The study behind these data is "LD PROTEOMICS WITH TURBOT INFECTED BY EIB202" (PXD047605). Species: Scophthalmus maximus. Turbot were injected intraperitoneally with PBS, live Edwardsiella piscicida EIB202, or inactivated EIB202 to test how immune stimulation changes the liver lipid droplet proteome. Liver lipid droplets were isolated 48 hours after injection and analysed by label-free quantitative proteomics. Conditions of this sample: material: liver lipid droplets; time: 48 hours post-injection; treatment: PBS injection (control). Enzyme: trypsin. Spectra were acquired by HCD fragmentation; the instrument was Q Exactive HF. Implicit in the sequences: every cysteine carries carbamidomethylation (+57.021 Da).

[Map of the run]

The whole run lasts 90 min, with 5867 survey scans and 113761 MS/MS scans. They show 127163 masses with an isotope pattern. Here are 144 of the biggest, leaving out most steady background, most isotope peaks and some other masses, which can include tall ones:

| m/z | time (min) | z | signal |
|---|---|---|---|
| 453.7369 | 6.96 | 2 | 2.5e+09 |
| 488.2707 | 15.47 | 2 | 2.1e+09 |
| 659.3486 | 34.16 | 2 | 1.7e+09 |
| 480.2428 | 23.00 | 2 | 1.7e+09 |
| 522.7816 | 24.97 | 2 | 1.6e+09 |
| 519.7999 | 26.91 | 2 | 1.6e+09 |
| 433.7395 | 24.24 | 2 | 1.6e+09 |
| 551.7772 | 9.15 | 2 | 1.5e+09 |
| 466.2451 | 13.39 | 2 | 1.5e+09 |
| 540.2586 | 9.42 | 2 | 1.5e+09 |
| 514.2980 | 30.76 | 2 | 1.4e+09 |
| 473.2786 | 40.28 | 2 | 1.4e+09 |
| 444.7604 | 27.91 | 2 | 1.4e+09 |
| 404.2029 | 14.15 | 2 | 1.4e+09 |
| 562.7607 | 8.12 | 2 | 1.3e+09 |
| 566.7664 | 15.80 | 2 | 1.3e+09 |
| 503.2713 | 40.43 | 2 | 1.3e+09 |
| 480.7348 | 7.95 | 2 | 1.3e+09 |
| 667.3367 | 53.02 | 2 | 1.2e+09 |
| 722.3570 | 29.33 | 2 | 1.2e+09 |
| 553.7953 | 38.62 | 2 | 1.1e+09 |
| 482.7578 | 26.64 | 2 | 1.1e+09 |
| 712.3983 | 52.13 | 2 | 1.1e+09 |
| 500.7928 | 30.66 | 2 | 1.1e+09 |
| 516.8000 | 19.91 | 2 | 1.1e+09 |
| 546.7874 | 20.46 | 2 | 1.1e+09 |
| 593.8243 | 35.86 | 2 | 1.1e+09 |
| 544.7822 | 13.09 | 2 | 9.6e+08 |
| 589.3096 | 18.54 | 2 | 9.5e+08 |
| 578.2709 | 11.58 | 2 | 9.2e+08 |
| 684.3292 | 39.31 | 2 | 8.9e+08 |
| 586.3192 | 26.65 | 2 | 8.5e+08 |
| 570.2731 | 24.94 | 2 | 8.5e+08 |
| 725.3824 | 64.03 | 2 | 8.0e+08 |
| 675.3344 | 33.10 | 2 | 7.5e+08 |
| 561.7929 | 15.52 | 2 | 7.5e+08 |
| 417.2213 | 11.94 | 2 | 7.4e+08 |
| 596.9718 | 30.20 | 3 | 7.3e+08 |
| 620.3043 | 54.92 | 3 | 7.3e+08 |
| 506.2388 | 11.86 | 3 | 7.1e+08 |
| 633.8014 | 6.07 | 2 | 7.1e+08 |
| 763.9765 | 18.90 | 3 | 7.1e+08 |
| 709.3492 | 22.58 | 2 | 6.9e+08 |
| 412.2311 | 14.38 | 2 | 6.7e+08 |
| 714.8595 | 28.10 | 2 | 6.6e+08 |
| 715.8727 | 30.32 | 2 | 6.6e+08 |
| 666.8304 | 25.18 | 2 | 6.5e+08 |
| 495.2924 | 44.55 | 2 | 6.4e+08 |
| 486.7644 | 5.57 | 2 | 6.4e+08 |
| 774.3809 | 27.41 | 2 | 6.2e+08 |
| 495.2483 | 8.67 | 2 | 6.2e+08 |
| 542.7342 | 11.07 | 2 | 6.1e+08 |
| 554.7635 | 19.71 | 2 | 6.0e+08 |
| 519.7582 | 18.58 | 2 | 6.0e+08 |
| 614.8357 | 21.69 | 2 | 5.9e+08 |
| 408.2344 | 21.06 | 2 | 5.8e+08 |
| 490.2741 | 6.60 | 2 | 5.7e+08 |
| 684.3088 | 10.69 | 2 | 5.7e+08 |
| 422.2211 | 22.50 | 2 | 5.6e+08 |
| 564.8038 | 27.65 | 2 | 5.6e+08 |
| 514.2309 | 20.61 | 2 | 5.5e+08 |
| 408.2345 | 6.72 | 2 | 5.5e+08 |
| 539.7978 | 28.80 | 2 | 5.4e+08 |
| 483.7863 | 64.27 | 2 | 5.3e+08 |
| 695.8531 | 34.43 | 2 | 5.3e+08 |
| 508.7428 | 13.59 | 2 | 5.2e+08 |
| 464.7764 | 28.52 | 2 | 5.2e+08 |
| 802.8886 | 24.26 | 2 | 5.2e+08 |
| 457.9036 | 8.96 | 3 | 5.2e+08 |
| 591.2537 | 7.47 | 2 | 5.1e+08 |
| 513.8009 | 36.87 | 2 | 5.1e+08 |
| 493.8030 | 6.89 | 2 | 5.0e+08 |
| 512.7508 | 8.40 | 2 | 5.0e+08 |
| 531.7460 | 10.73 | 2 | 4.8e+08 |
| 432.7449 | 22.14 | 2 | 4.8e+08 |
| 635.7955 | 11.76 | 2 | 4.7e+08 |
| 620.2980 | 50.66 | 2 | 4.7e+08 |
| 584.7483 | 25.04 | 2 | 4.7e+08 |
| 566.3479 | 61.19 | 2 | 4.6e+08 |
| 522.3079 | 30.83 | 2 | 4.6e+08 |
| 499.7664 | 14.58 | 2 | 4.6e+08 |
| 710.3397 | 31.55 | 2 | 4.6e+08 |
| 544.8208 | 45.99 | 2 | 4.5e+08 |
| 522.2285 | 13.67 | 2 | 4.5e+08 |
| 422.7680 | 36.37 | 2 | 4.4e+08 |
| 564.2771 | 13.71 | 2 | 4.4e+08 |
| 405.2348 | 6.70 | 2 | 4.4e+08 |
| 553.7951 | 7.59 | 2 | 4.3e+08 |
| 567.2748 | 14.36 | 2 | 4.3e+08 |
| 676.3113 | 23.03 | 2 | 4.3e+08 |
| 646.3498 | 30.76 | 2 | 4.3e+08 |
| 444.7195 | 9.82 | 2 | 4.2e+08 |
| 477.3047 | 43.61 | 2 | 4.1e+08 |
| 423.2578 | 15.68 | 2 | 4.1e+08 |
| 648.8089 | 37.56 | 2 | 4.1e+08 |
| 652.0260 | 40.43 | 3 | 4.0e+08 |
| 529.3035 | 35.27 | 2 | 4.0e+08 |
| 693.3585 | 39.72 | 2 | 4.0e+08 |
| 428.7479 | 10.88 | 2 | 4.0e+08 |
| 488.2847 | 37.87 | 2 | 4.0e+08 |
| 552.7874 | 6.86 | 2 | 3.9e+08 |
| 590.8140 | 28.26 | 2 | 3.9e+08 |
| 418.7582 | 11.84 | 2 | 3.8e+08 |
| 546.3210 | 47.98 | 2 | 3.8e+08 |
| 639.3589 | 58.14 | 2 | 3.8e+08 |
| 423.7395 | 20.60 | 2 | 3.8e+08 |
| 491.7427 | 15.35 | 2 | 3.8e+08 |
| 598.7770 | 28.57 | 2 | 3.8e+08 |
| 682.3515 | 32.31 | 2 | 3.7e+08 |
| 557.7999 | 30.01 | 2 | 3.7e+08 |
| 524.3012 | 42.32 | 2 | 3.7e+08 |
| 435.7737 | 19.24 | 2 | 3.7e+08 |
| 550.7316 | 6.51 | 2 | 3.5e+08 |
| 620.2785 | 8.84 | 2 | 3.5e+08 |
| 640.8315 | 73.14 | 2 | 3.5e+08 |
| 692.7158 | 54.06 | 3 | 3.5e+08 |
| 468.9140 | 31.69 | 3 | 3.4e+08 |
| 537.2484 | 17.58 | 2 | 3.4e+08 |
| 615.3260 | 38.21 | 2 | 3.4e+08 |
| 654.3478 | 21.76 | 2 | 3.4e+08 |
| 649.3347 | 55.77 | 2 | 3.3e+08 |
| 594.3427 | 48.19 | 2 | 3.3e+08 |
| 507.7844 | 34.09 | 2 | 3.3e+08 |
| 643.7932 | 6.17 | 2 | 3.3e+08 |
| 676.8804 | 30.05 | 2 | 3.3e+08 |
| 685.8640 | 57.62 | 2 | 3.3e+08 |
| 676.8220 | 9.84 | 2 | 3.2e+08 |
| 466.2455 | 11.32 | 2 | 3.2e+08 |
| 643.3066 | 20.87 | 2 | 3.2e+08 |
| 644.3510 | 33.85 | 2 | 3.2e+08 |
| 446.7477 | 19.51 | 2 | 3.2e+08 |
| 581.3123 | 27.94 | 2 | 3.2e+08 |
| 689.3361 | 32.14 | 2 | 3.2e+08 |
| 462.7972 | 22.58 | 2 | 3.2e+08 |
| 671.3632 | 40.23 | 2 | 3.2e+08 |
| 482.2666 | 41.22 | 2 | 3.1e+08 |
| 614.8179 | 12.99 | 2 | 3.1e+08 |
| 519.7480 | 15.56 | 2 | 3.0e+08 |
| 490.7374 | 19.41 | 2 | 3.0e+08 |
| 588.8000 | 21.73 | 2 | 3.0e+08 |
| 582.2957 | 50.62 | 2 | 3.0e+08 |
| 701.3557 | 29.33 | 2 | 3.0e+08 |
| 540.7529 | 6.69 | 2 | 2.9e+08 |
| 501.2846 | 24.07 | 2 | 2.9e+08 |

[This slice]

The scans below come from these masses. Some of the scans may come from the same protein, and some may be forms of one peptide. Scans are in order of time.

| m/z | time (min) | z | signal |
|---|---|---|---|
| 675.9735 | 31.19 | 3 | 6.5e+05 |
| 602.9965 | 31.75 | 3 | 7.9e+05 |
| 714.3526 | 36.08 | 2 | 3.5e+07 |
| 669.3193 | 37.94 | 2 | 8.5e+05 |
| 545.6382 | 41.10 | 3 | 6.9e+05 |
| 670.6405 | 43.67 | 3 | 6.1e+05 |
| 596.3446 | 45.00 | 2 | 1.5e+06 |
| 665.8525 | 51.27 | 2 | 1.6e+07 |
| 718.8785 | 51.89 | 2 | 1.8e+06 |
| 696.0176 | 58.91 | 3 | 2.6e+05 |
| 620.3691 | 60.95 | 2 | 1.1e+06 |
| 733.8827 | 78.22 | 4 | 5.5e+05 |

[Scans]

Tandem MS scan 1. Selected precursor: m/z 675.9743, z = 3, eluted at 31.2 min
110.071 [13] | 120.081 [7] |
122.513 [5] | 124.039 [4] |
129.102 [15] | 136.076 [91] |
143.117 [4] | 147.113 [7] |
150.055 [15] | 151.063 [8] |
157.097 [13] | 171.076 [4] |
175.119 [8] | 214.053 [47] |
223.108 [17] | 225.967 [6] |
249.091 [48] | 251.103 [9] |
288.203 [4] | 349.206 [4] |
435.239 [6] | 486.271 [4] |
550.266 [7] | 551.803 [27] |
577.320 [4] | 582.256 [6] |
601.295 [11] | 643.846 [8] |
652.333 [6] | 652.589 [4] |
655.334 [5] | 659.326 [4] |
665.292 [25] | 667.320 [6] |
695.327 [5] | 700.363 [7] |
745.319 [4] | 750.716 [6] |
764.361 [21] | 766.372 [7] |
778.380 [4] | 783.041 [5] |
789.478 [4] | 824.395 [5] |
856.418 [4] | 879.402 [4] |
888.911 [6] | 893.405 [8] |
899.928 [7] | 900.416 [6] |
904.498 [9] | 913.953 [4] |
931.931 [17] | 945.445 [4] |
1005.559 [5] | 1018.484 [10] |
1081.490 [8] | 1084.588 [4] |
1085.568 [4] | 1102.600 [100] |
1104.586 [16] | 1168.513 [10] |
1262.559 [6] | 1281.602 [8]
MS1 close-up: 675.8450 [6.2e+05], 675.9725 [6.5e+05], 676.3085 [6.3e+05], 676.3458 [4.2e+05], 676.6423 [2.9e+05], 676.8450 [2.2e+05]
Best hit: YSEDLHLSSTEVDDM[Oxidation]IR (0.99)
From: Exocyst complex component (EXOC6B, A0A8D3C1G2)
Marked peaks:
110.071 imm(H)
136.076 imm(Y)
175.119 y1
223.108 a2
251.103 b2
288.203 y2
435.239 y3
486.271 y4-CH4SO
550.266 y4
601.295 y5-CH4SO
665.292 y5
700.363 y6-CH4SO
745.319 b6
764.361 y6
766.372 y13^2
879.402 y15-H2O^2
893.405 y7
899.928 y16-CH4SO^2
931.931 y16^2
945.445 b8
1081.490 y9
1168.513 y10
1262.559 b11
1281.602 y11

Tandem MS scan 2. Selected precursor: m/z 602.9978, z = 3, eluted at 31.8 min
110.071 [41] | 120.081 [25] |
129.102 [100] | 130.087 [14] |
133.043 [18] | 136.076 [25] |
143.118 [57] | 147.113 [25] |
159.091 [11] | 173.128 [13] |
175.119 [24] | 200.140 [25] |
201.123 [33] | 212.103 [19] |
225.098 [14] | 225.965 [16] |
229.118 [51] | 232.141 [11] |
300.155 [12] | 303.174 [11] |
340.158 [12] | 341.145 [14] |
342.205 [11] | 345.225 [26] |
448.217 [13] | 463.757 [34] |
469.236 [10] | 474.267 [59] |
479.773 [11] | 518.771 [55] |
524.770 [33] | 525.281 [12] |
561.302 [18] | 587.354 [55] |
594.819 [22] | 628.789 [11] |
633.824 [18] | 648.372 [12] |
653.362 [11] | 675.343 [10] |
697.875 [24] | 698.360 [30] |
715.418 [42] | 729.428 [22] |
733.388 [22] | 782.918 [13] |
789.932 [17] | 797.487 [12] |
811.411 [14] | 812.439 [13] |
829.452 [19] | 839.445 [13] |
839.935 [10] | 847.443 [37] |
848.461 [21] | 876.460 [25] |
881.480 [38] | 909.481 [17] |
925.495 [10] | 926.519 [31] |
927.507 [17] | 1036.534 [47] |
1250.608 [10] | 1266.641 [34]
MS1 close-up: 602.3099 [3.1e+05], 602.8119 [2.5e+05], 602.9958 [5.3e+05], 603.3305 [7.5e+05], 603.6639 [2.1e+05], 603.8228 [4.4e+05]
Best hit: IDLAKPDQPNQIELGR (0.99)
From: Chromatin-remodeling ATPase INO80 (F2P81_023911, A0A6A4RVY2)
Marked peaks:
175.119 y1
200.140 int(AK)
201.123 a2
212.103 int(PN)
229.118 b2
232.141 y2
300.155 int(DLA)
341.145 int(PDQ)
342.205 b3
345.225 y3
463.757 y8^2
474.267 y4
587.354 y5
633.824 y11^2
697.875 y12^2
715.418 y6
733.388 y13^2
789.932 y14^2
812.439 y7-NH3
829.452 y7
847.443 y15^2
881.480 b8
909.481 y8-NH3
926.519 y8
1266.641 y11

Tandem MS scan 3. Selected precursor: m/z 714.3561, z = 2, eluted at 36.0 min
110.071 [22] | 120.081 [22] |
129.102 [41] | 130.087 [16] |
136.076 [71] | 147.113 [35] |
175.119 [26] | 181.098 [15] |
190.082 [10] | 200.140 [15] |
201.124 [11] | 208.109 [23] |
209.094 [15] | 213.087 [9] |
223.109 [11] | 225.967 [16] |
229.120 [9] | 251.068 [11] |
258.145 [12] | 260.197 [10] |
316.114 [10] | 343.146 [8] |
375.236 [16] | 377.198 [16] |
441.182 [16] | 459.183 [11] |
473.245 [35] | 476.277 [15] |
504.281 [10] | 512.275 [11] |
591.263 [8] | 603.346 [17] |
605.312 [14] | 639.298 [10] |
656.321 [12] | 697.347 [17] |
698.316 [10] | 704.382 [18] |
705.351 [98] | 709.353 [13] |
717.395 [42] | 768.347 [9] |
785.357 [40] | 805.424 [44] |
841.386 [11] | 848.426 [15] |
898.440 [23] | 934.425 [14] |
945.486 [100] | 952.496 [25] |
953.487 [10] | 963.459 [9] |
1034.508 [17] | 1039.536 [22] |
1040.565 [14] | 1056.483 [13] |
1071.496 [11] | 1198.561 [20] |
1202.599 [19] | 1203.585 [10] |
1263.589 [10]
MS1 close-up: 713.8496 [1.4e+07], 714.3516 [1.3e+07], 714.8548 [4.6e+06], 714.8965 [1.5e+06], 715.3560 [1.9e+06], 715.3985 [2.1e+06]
Best hit: QPYSFTVEVTEK (0.99)
From: Heme-binding protein 1 (SMAX5B_011311, A0A2U9BMQ4)
Marked peaks:
120.081 imm(F)
129.102 y1-H2O
130.087 y1-NH3
136.076 imm(Y)
147.113 y1
201.124 int(TV)
208.109 b2-H2O
209.094 b2-NH3
229.120 int(VE)
258.145 y2-H2O
377.198 y3
459.183 b4-NH3
476.277 y4
605.312 y5
704.382 y6
705.351 p-H2O^2
805.424 y7
934.425 b8-H2O
952.496 y8
1039.536 y9
1202.599 y10
1263.589 b11-H2O

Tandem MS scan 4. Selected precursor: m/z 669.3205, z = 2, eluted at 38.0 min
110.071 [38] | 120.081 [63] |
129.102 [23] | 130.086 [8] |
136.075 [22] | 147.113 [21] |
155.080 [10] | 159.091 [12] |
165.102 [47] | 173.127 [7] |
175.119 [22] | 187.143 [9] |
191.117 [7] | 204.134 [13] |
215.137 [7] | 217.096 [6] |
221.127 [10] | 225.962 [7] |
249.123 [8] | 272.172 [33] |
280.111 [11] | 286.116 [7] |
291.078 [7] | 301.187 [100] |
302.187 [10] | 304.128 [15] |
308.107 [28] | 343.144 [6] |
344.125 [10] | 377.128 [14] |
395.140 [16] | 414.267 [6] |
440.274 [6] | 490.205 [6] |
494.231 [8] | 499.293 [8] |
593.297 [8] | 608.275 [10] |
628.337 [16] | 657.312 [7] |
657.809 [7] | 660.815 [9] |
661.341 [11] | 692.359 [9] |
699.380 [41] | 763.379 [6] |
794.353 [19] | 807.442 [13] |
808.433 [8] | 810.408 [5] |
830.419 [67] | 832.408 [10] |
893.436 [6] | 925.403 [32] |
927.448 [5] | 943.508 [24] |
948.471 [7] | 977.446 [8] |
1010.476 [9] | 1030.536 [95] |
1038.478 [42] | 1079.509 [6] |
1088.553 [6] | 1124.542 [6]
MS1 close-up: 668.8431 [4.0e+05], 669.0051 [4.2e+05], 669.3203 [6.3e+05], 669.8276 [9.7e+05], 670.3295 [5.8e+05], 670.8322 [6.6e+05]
Best hit: FCSIMAENIPR (0.99)
From: Exocyst complex component (EXOC6B, A0A8D3C1G2)
Marked peaks:
120.081 imm(F)
175.119 y1
272.172 y2
280.111 a2
308.107 b2
377.128 b3-H2O
395.140 b3
628.337 y5
699.380 y6
830.419 y7
943.508 y8
1030.536 y9

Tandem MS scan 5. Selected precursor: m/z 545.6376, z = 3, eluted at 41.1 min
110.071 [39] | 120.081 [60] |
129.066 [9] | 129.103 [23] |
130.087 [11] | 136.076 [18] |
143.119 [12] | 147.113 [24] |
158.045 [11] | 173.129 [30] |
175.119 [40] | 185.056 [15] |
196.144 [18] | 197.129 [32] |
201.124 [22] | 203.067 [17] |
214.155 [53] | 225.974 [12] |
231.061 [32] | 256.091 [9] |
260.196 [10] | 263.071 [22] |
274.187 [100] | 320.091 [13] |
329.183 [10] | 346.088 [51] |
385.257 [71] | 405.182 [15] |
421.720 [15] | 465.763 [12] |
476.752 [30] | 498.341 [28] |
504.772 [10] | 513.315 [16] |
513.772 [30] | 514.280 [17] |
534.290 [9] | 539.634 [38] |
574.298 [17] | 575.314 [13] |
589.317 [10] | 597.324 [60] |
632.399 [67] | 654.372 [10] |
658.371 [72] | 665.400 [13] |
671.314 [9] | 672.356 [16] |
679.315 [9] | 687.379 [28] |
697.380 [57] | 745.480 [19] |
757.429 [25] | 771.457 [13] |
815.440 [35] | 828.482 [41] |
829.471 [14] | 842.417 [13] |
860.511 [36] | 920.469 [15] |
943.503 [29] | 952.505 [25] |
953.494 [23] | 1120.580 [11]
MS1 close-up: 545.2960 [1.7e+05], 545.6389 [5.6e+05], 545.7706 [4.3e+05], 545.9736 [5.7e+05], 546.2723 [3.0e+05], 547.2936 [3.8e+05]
Best hit: QISLGALHQLNADVR (0.99)
From: Exocyst complex component (EXOC6B, A0A8D3C1G2)
Marked peaks:
110.071 imm(H)
175.119 y1
214.155 a2
274.187 y2
329.183 b3
465.763 b9-H2O^2
476.752 y8^2
539.634 p-H2O^3
574.298 y5
597.324 y11^2
665.400 b7-H2O
672.356 b13-H2O^2
687.379 y6
697.380 y13^2
815.440 y7
952.505 y8
Probably mixed in: M[Oxidation]DGLCIPLR/2 at m/z 545.77, with b2 263.071, b3 320.091, y3 385.257, y4 498.341, y5 658.371, y6 771.457, y7 828.482, y8 943.503

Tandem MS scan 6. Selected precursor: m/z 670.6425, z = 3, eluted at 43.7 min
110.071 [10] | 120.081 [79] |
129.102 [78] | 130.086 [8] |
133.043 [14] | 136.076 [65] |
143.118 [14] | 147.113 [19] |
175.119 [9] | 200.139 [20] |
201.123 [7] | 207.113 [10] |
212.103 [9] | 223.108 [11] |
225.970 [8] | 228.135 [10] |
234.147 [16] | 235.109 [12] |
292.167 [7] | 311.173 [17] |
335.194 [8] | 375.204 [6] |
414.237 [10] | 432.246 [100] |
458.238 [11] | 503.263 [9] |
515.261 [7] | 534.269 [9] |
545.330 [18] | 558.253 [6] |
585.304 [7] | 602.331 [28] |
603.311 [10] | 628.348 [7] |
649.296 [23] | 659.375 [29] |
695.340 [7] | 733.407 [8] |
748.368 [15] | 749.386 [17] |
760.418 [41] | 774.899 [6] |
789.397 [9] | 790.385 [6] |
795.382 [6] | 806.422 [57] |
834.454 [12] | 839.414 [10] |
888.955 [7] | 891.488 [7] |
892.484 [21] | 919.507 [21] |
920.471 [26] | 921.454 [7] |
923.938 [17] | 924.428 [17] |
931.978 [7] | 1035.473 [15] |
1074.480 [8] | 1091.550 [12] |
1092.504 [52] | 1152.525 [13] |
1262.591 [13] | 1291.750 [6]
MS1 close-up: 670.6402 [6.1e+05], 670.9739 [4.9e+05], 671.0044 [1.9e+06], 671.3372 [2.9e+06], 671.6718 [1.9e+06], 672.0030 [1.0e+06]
Against scan 1, the neutral mass is about 16.00 Da lighter. Shared peaks include that scan's y1. Shifted by that mass, divided by the ion's charge: that scan's y4 to 534.269, y5 to 649.296, y6 to 748.368, y10 to 1152.525, y16^2 to 923.938.
Best hit: YSEDLHLSSTEVDDMIR (0.90)
From: Exocyst complex component (EXOC6B, A0A8D3C1G2)
Marked peaks:
110.071 imm(H)
136.076 imm(Y)
175.119 y1
223.108 a2
534.269 y4
558.253 b10-H2O^2
649.296 y5
748.368 y6
749.386 y13-H2O^2
923.938 y16^2
1152.525 y10
Probably mixed in: KYPNVFGIGDCTNLPTSK/3 at m/z 671.00, with y1 147.113, y2 234.147, b2 292.167, y3 335.194, y4 432.246, b4 503.263, y5 545.330, b5 602.331, y6 659.375, y7 760.418, b7 806.422, b8 919.507, y9 1035.473, b10 1091.550, y10 1092.504

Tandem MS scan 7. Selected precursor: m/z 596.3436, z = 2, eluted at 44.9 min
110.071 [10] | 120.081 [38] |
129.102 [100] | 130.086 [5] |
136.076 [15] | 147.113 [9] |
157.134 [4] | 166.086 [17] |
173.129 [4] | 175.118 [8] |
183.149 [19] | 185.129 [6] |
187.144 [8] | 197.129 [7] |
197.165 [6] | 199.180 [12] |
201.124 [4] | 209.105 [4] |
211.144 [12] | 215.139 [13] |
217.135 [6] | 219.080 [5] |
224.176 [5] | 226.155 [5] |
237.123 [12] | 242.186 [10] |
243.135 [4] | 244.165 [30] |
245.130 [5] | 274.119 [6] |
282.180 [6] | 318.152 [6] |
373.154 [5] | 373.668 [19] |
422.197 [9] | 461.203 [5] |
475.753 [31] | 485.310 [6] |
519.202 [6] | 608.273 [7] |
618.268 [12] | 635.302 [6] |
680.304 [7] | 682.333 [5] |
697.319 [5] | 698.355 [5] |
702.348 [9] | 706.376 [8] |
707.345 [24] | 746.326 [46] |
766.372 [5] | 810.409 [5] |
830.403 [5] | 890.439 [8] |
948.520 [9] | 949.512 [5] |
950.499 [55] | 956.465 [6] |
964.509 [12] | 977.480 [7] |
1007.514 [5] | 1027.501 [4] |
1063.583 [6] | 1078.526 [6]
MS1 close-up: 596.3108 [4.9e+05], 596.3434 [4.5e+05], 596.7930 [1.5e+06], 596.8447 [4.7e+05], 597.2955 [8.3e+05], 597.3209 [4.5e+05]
Best hit: KLPFSEFVPK (0.99)
From: Exocyst complex component (EXOC6B, A0A8D3C1G2)
Marked peaks:
120.081 imm(F)
129.102 y1-H2O
130.086 y1-NH3
147.113 y1
224.176 b2-H2O
226.155 y2-H2O
242.186 b2
244.165 y2
461.203 int(PFSE)
475.753 y8^2
608.273 int(PFSEF)
706.376 y6
707.345 int(PFSEFV)
948.520 b8
950.499 y8
1063.583 y9

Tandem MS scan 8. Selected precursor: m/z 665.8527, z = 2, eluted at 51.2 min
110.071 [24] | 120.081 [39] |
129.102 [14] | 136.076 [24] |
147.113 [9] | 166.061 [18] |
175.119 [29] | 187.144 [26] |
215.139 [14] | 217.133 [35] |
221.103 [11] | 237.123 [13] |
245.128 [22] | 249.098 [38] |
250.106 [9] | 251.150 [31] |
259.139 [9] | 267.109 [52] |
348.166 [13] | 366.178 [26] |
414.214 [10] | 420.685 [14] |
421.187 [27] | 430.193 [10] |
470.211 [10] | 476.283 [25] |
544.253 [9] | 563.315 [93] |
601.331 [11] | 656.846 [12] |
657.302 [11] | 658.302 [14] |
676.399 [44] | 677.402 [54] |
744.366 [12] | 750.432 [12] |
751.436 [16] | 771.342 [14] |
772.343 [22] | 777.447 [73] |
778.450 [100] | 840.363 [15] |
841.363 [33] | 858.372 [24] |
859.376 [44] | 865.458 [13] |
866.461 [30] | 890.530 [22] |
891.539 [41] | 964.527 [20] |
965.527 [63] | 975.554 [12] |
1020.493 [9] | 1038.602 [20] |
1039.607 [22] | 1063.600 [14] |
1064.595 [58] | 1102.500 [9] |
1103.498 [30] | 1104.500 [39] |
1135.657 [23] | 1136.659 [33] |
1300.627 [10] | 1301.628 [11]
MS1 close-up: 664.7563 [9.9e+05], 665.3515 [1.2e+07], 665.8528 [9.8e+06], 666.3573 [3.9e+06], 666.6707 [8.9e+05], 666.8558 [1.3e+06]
Best hit: unknown
Some peaks fit a peptide that may have been co-isolated: IHYENNSPFLTISSITR/3 at m/z 664.68, with y1 175.119, b2 251.150, b3 414.214, y4 476.283, y5 563.315, b5 657.302, y6 676.399, b6 771.342, y7 777.447, b7 858.372, y8 890.530, b9 1102.500

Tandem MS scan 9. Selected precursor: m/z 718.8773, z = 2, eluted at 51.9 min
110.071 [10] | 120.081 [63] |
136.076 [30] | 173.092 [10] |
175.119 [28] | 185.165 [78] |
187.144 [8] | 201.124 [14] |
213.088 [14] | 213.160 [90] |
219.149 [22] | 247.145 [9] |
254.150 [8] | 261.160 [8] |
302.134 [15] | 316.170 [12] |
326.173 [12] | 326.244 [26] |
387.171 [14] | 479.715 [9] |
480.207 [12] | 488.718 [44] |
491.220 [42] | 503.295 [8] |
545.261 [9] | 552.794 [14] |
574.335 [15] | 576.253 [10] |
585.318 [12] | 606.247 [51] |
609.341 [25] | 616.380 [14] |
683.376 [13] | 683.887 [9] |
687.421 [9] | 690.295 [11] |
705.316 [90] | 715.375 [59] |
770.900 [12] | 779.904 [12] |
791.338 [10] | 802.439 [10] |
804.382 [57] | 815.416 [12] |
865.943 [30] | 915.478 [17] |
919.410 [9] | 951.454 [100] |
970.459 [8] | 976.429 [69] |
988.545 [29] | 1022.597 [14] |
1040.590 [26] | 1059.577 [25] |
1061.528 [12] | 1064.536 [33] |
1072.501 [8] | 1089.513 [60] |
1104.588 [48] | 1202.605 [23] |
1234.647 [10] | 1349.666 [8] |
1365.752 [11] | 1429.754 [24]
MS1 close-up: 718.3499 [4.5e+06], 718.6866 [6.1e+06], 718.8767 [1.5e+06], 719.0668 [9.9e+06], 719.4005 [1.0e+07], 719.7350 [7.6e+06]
Best hit: no peptide assigned

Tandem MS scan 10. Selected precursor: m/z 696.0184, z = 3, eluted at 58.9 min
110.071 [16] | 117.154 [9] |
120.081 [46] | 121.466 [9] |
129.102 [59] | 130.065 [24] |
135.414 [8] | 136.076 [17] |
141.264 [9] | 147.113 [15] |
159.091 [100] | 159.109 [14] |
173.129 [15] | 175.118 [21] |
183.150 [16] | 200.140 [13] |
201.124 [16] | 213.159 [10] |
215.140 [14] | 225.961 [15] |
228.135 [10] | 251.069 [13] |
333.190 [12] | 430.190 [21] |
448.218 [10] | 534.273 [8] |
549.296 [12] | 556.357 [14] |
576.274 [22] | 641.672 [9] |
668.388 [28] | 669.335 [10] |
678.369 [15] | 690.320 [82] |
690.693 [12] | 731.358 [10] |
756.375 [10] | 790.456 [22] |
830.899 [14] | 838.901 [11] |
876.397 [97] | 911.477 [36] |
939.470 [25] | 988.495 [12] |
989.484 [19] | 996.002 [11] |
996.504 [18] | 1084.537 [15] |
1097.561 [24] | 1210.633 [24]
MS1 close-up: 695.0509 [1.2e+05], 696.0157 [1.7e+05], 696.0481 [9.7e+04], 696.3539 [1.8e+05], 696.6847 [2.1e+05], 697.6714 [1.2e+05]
Best hit: no peptide assigned

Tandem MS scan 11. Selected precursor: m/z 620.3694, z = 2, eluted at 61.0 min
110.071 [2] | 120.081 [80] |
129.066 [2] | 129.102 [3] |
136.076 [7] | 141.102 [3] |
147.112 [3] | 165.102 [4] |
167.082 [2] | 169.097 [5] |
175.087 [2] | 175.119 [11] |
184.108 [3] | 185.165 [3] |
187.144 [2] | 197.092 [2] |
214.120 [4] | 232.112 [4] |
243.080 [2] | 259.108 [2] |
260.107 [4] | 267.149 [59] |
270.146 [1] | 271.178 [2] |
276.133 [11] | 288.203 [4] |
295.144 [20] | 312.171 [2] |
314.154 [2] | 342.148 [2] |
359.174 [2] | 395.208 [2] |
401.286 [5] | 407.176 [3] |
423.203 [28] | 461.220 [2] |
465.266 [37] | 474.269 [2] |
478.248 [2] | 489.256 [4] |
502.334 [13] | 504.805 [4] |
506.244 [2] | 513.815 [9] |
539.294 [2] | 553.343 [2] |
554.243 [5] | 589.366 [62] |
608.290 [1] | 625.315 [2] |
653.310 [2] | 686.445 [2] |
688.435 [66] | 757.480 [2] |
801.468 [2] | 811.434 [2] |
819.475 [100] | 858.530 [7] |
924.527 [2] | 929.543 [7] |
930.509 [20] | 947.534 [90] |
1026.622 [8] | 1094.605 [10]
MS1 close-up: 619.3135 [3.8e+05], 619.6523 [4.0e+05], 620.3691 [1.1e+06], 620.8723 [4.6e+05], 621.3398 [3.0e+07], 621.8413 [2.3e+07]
Best hit: VNPATALALLEK (0.55); or something else (0.45)
From: a variant or close relative of Exocyst complex component (EXOC6B, A0A8D3C1G2), if the peptide is right
Marked peaks:
129.102 y1-H2O
147.112 y1
197.092 b2-NH3
214.120 b2
504.805 y10-H2O^2
513.815 y10^2
686.445 y6
757.480 y7
858.530 y8
1026.622 y10
Probably mixed in: FFQMVSTIIR/2 at m/z 621.34, with y1 175.119, y2 288.203, b2 295.144, y3 401.286, b3 423.203, y4 502.334, b4 554.243, y5 589.366, b5 653.310, y6 688.435, y7 819.475, y8 947.534, y9 1094.605

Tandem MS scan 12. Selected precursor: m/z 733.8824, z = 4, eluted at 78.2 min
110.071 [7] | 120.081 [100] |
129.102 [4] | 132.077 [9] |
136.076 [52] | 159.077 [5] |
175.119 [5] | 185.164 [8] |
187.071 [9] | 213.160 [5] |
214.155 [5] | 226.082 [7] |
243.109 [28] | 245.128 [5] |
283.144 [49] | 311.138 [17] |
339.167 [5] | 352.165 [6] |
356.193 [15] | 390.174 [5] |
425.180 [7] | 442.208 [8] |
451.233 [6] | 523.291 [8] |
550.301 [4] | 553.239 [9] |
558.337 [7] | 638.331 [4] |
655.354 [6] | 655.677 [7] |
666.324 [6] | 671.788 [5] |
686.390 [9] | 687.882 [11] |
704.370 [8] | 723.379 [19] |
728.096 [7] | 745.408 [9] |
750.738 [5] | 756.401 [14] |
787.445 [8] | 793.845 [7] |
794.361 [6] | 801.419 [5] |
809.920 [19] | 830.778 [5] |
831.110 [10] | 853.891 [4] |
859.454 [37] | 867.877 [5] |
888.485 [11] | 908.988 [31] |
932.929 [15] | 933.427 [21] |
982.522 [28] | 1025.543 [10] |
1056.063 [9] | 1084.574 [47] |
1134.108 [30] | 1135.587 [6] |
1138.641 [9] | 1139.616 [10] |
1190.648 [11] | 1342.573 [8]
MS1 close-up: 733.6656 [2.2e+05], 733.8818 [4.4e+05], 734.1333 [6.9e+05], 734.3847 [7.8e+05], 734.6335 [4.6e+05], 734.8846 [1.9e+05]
Best hit: YFNQIVGFFVVEDHVLHTTQGLVNR (0.99)
From: Exocyst complex component (EXOC6B, A0A8D3C1G2)
Marked peaks:
110.071 imm(H)
120.081 imm(F)
136.076 imm(Y)
175.119 y1
185.164 int(IV-CO)
213.160 int(IV)
243.109 int(NQ)
283.144 a2
311.138 b2
352.165 int(GFF)
356.193 int(NQI)
425.180 b3
451.233 int(VGFF)
553.239 b4
558.337 y5
638.331 a5
655.354 y17^3
666.324 b5
686.390 y6
687.882 y12^2
704.370 y18^3
723.379 y19^3
745.408 y13^2
756.401 y20^3
787.445 y7
801.419 y14-NH3^2
809.920 y14^2
859.454 y15^2
888.485 y8
908.988 y16^2
982.522 y17^2
1025.543 y9
1056.063 y18^2
1084.574 y19^2
1134.108 y20^2
1138.641 y10
1190.648 y21^2

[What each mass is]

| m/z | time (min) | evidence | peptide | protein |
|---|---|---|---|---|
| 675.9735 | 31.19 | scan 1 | YSEDLHLSSTEVDDM[Oxidation]IR | EXOC6B |
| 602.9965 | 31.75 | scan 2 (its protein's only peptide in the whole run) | IDLAKPDQPNQIELGR | Chromatin-remodeling ATPase INO80 (A0A6A4RVY2) (rests on one peptide) |
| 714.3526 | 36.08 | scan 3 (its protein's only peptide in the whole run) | QPYSFTVEVTEK | Heme-binding protein 1 (A0A2U9BMQ4) (rests on one peptide) |
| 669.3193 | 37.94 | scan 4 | FCSIMAENIPR | EXOC6B |
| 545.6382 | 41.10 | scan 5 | QISLGALHQLNADVR | EXOC6B |
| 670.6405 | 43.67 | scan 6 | YSEDLHLSSTEVDDMIR | EXOC6B |
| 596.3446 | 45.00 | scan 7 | KLPFSEFVPK | EXOC6B |
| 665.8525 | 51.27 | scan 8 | unknown | - |
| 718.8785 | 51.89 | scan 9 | unknown | - |
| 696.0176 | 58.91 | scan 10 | unknown | - |
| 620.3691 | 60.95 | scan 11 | VNPATALALLEK (uncertain) | a variant or close relative of EXOC6B, if the peptide is right |
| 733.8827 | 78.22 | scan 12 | YFNQIVGFFVVEDHVLHTTQGLVNR | EXOC6B |

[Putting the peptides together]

- Scans 1, 4, 5, 6, 7 and 12: 5 peptides of Exocyst complex component (EXOC6B, A0A8D3C1G2). These scans cover residues 178-188, 346-370, 490-499, 514-530 and 695-709 of its 816 residues. Scan 11 may belong here too.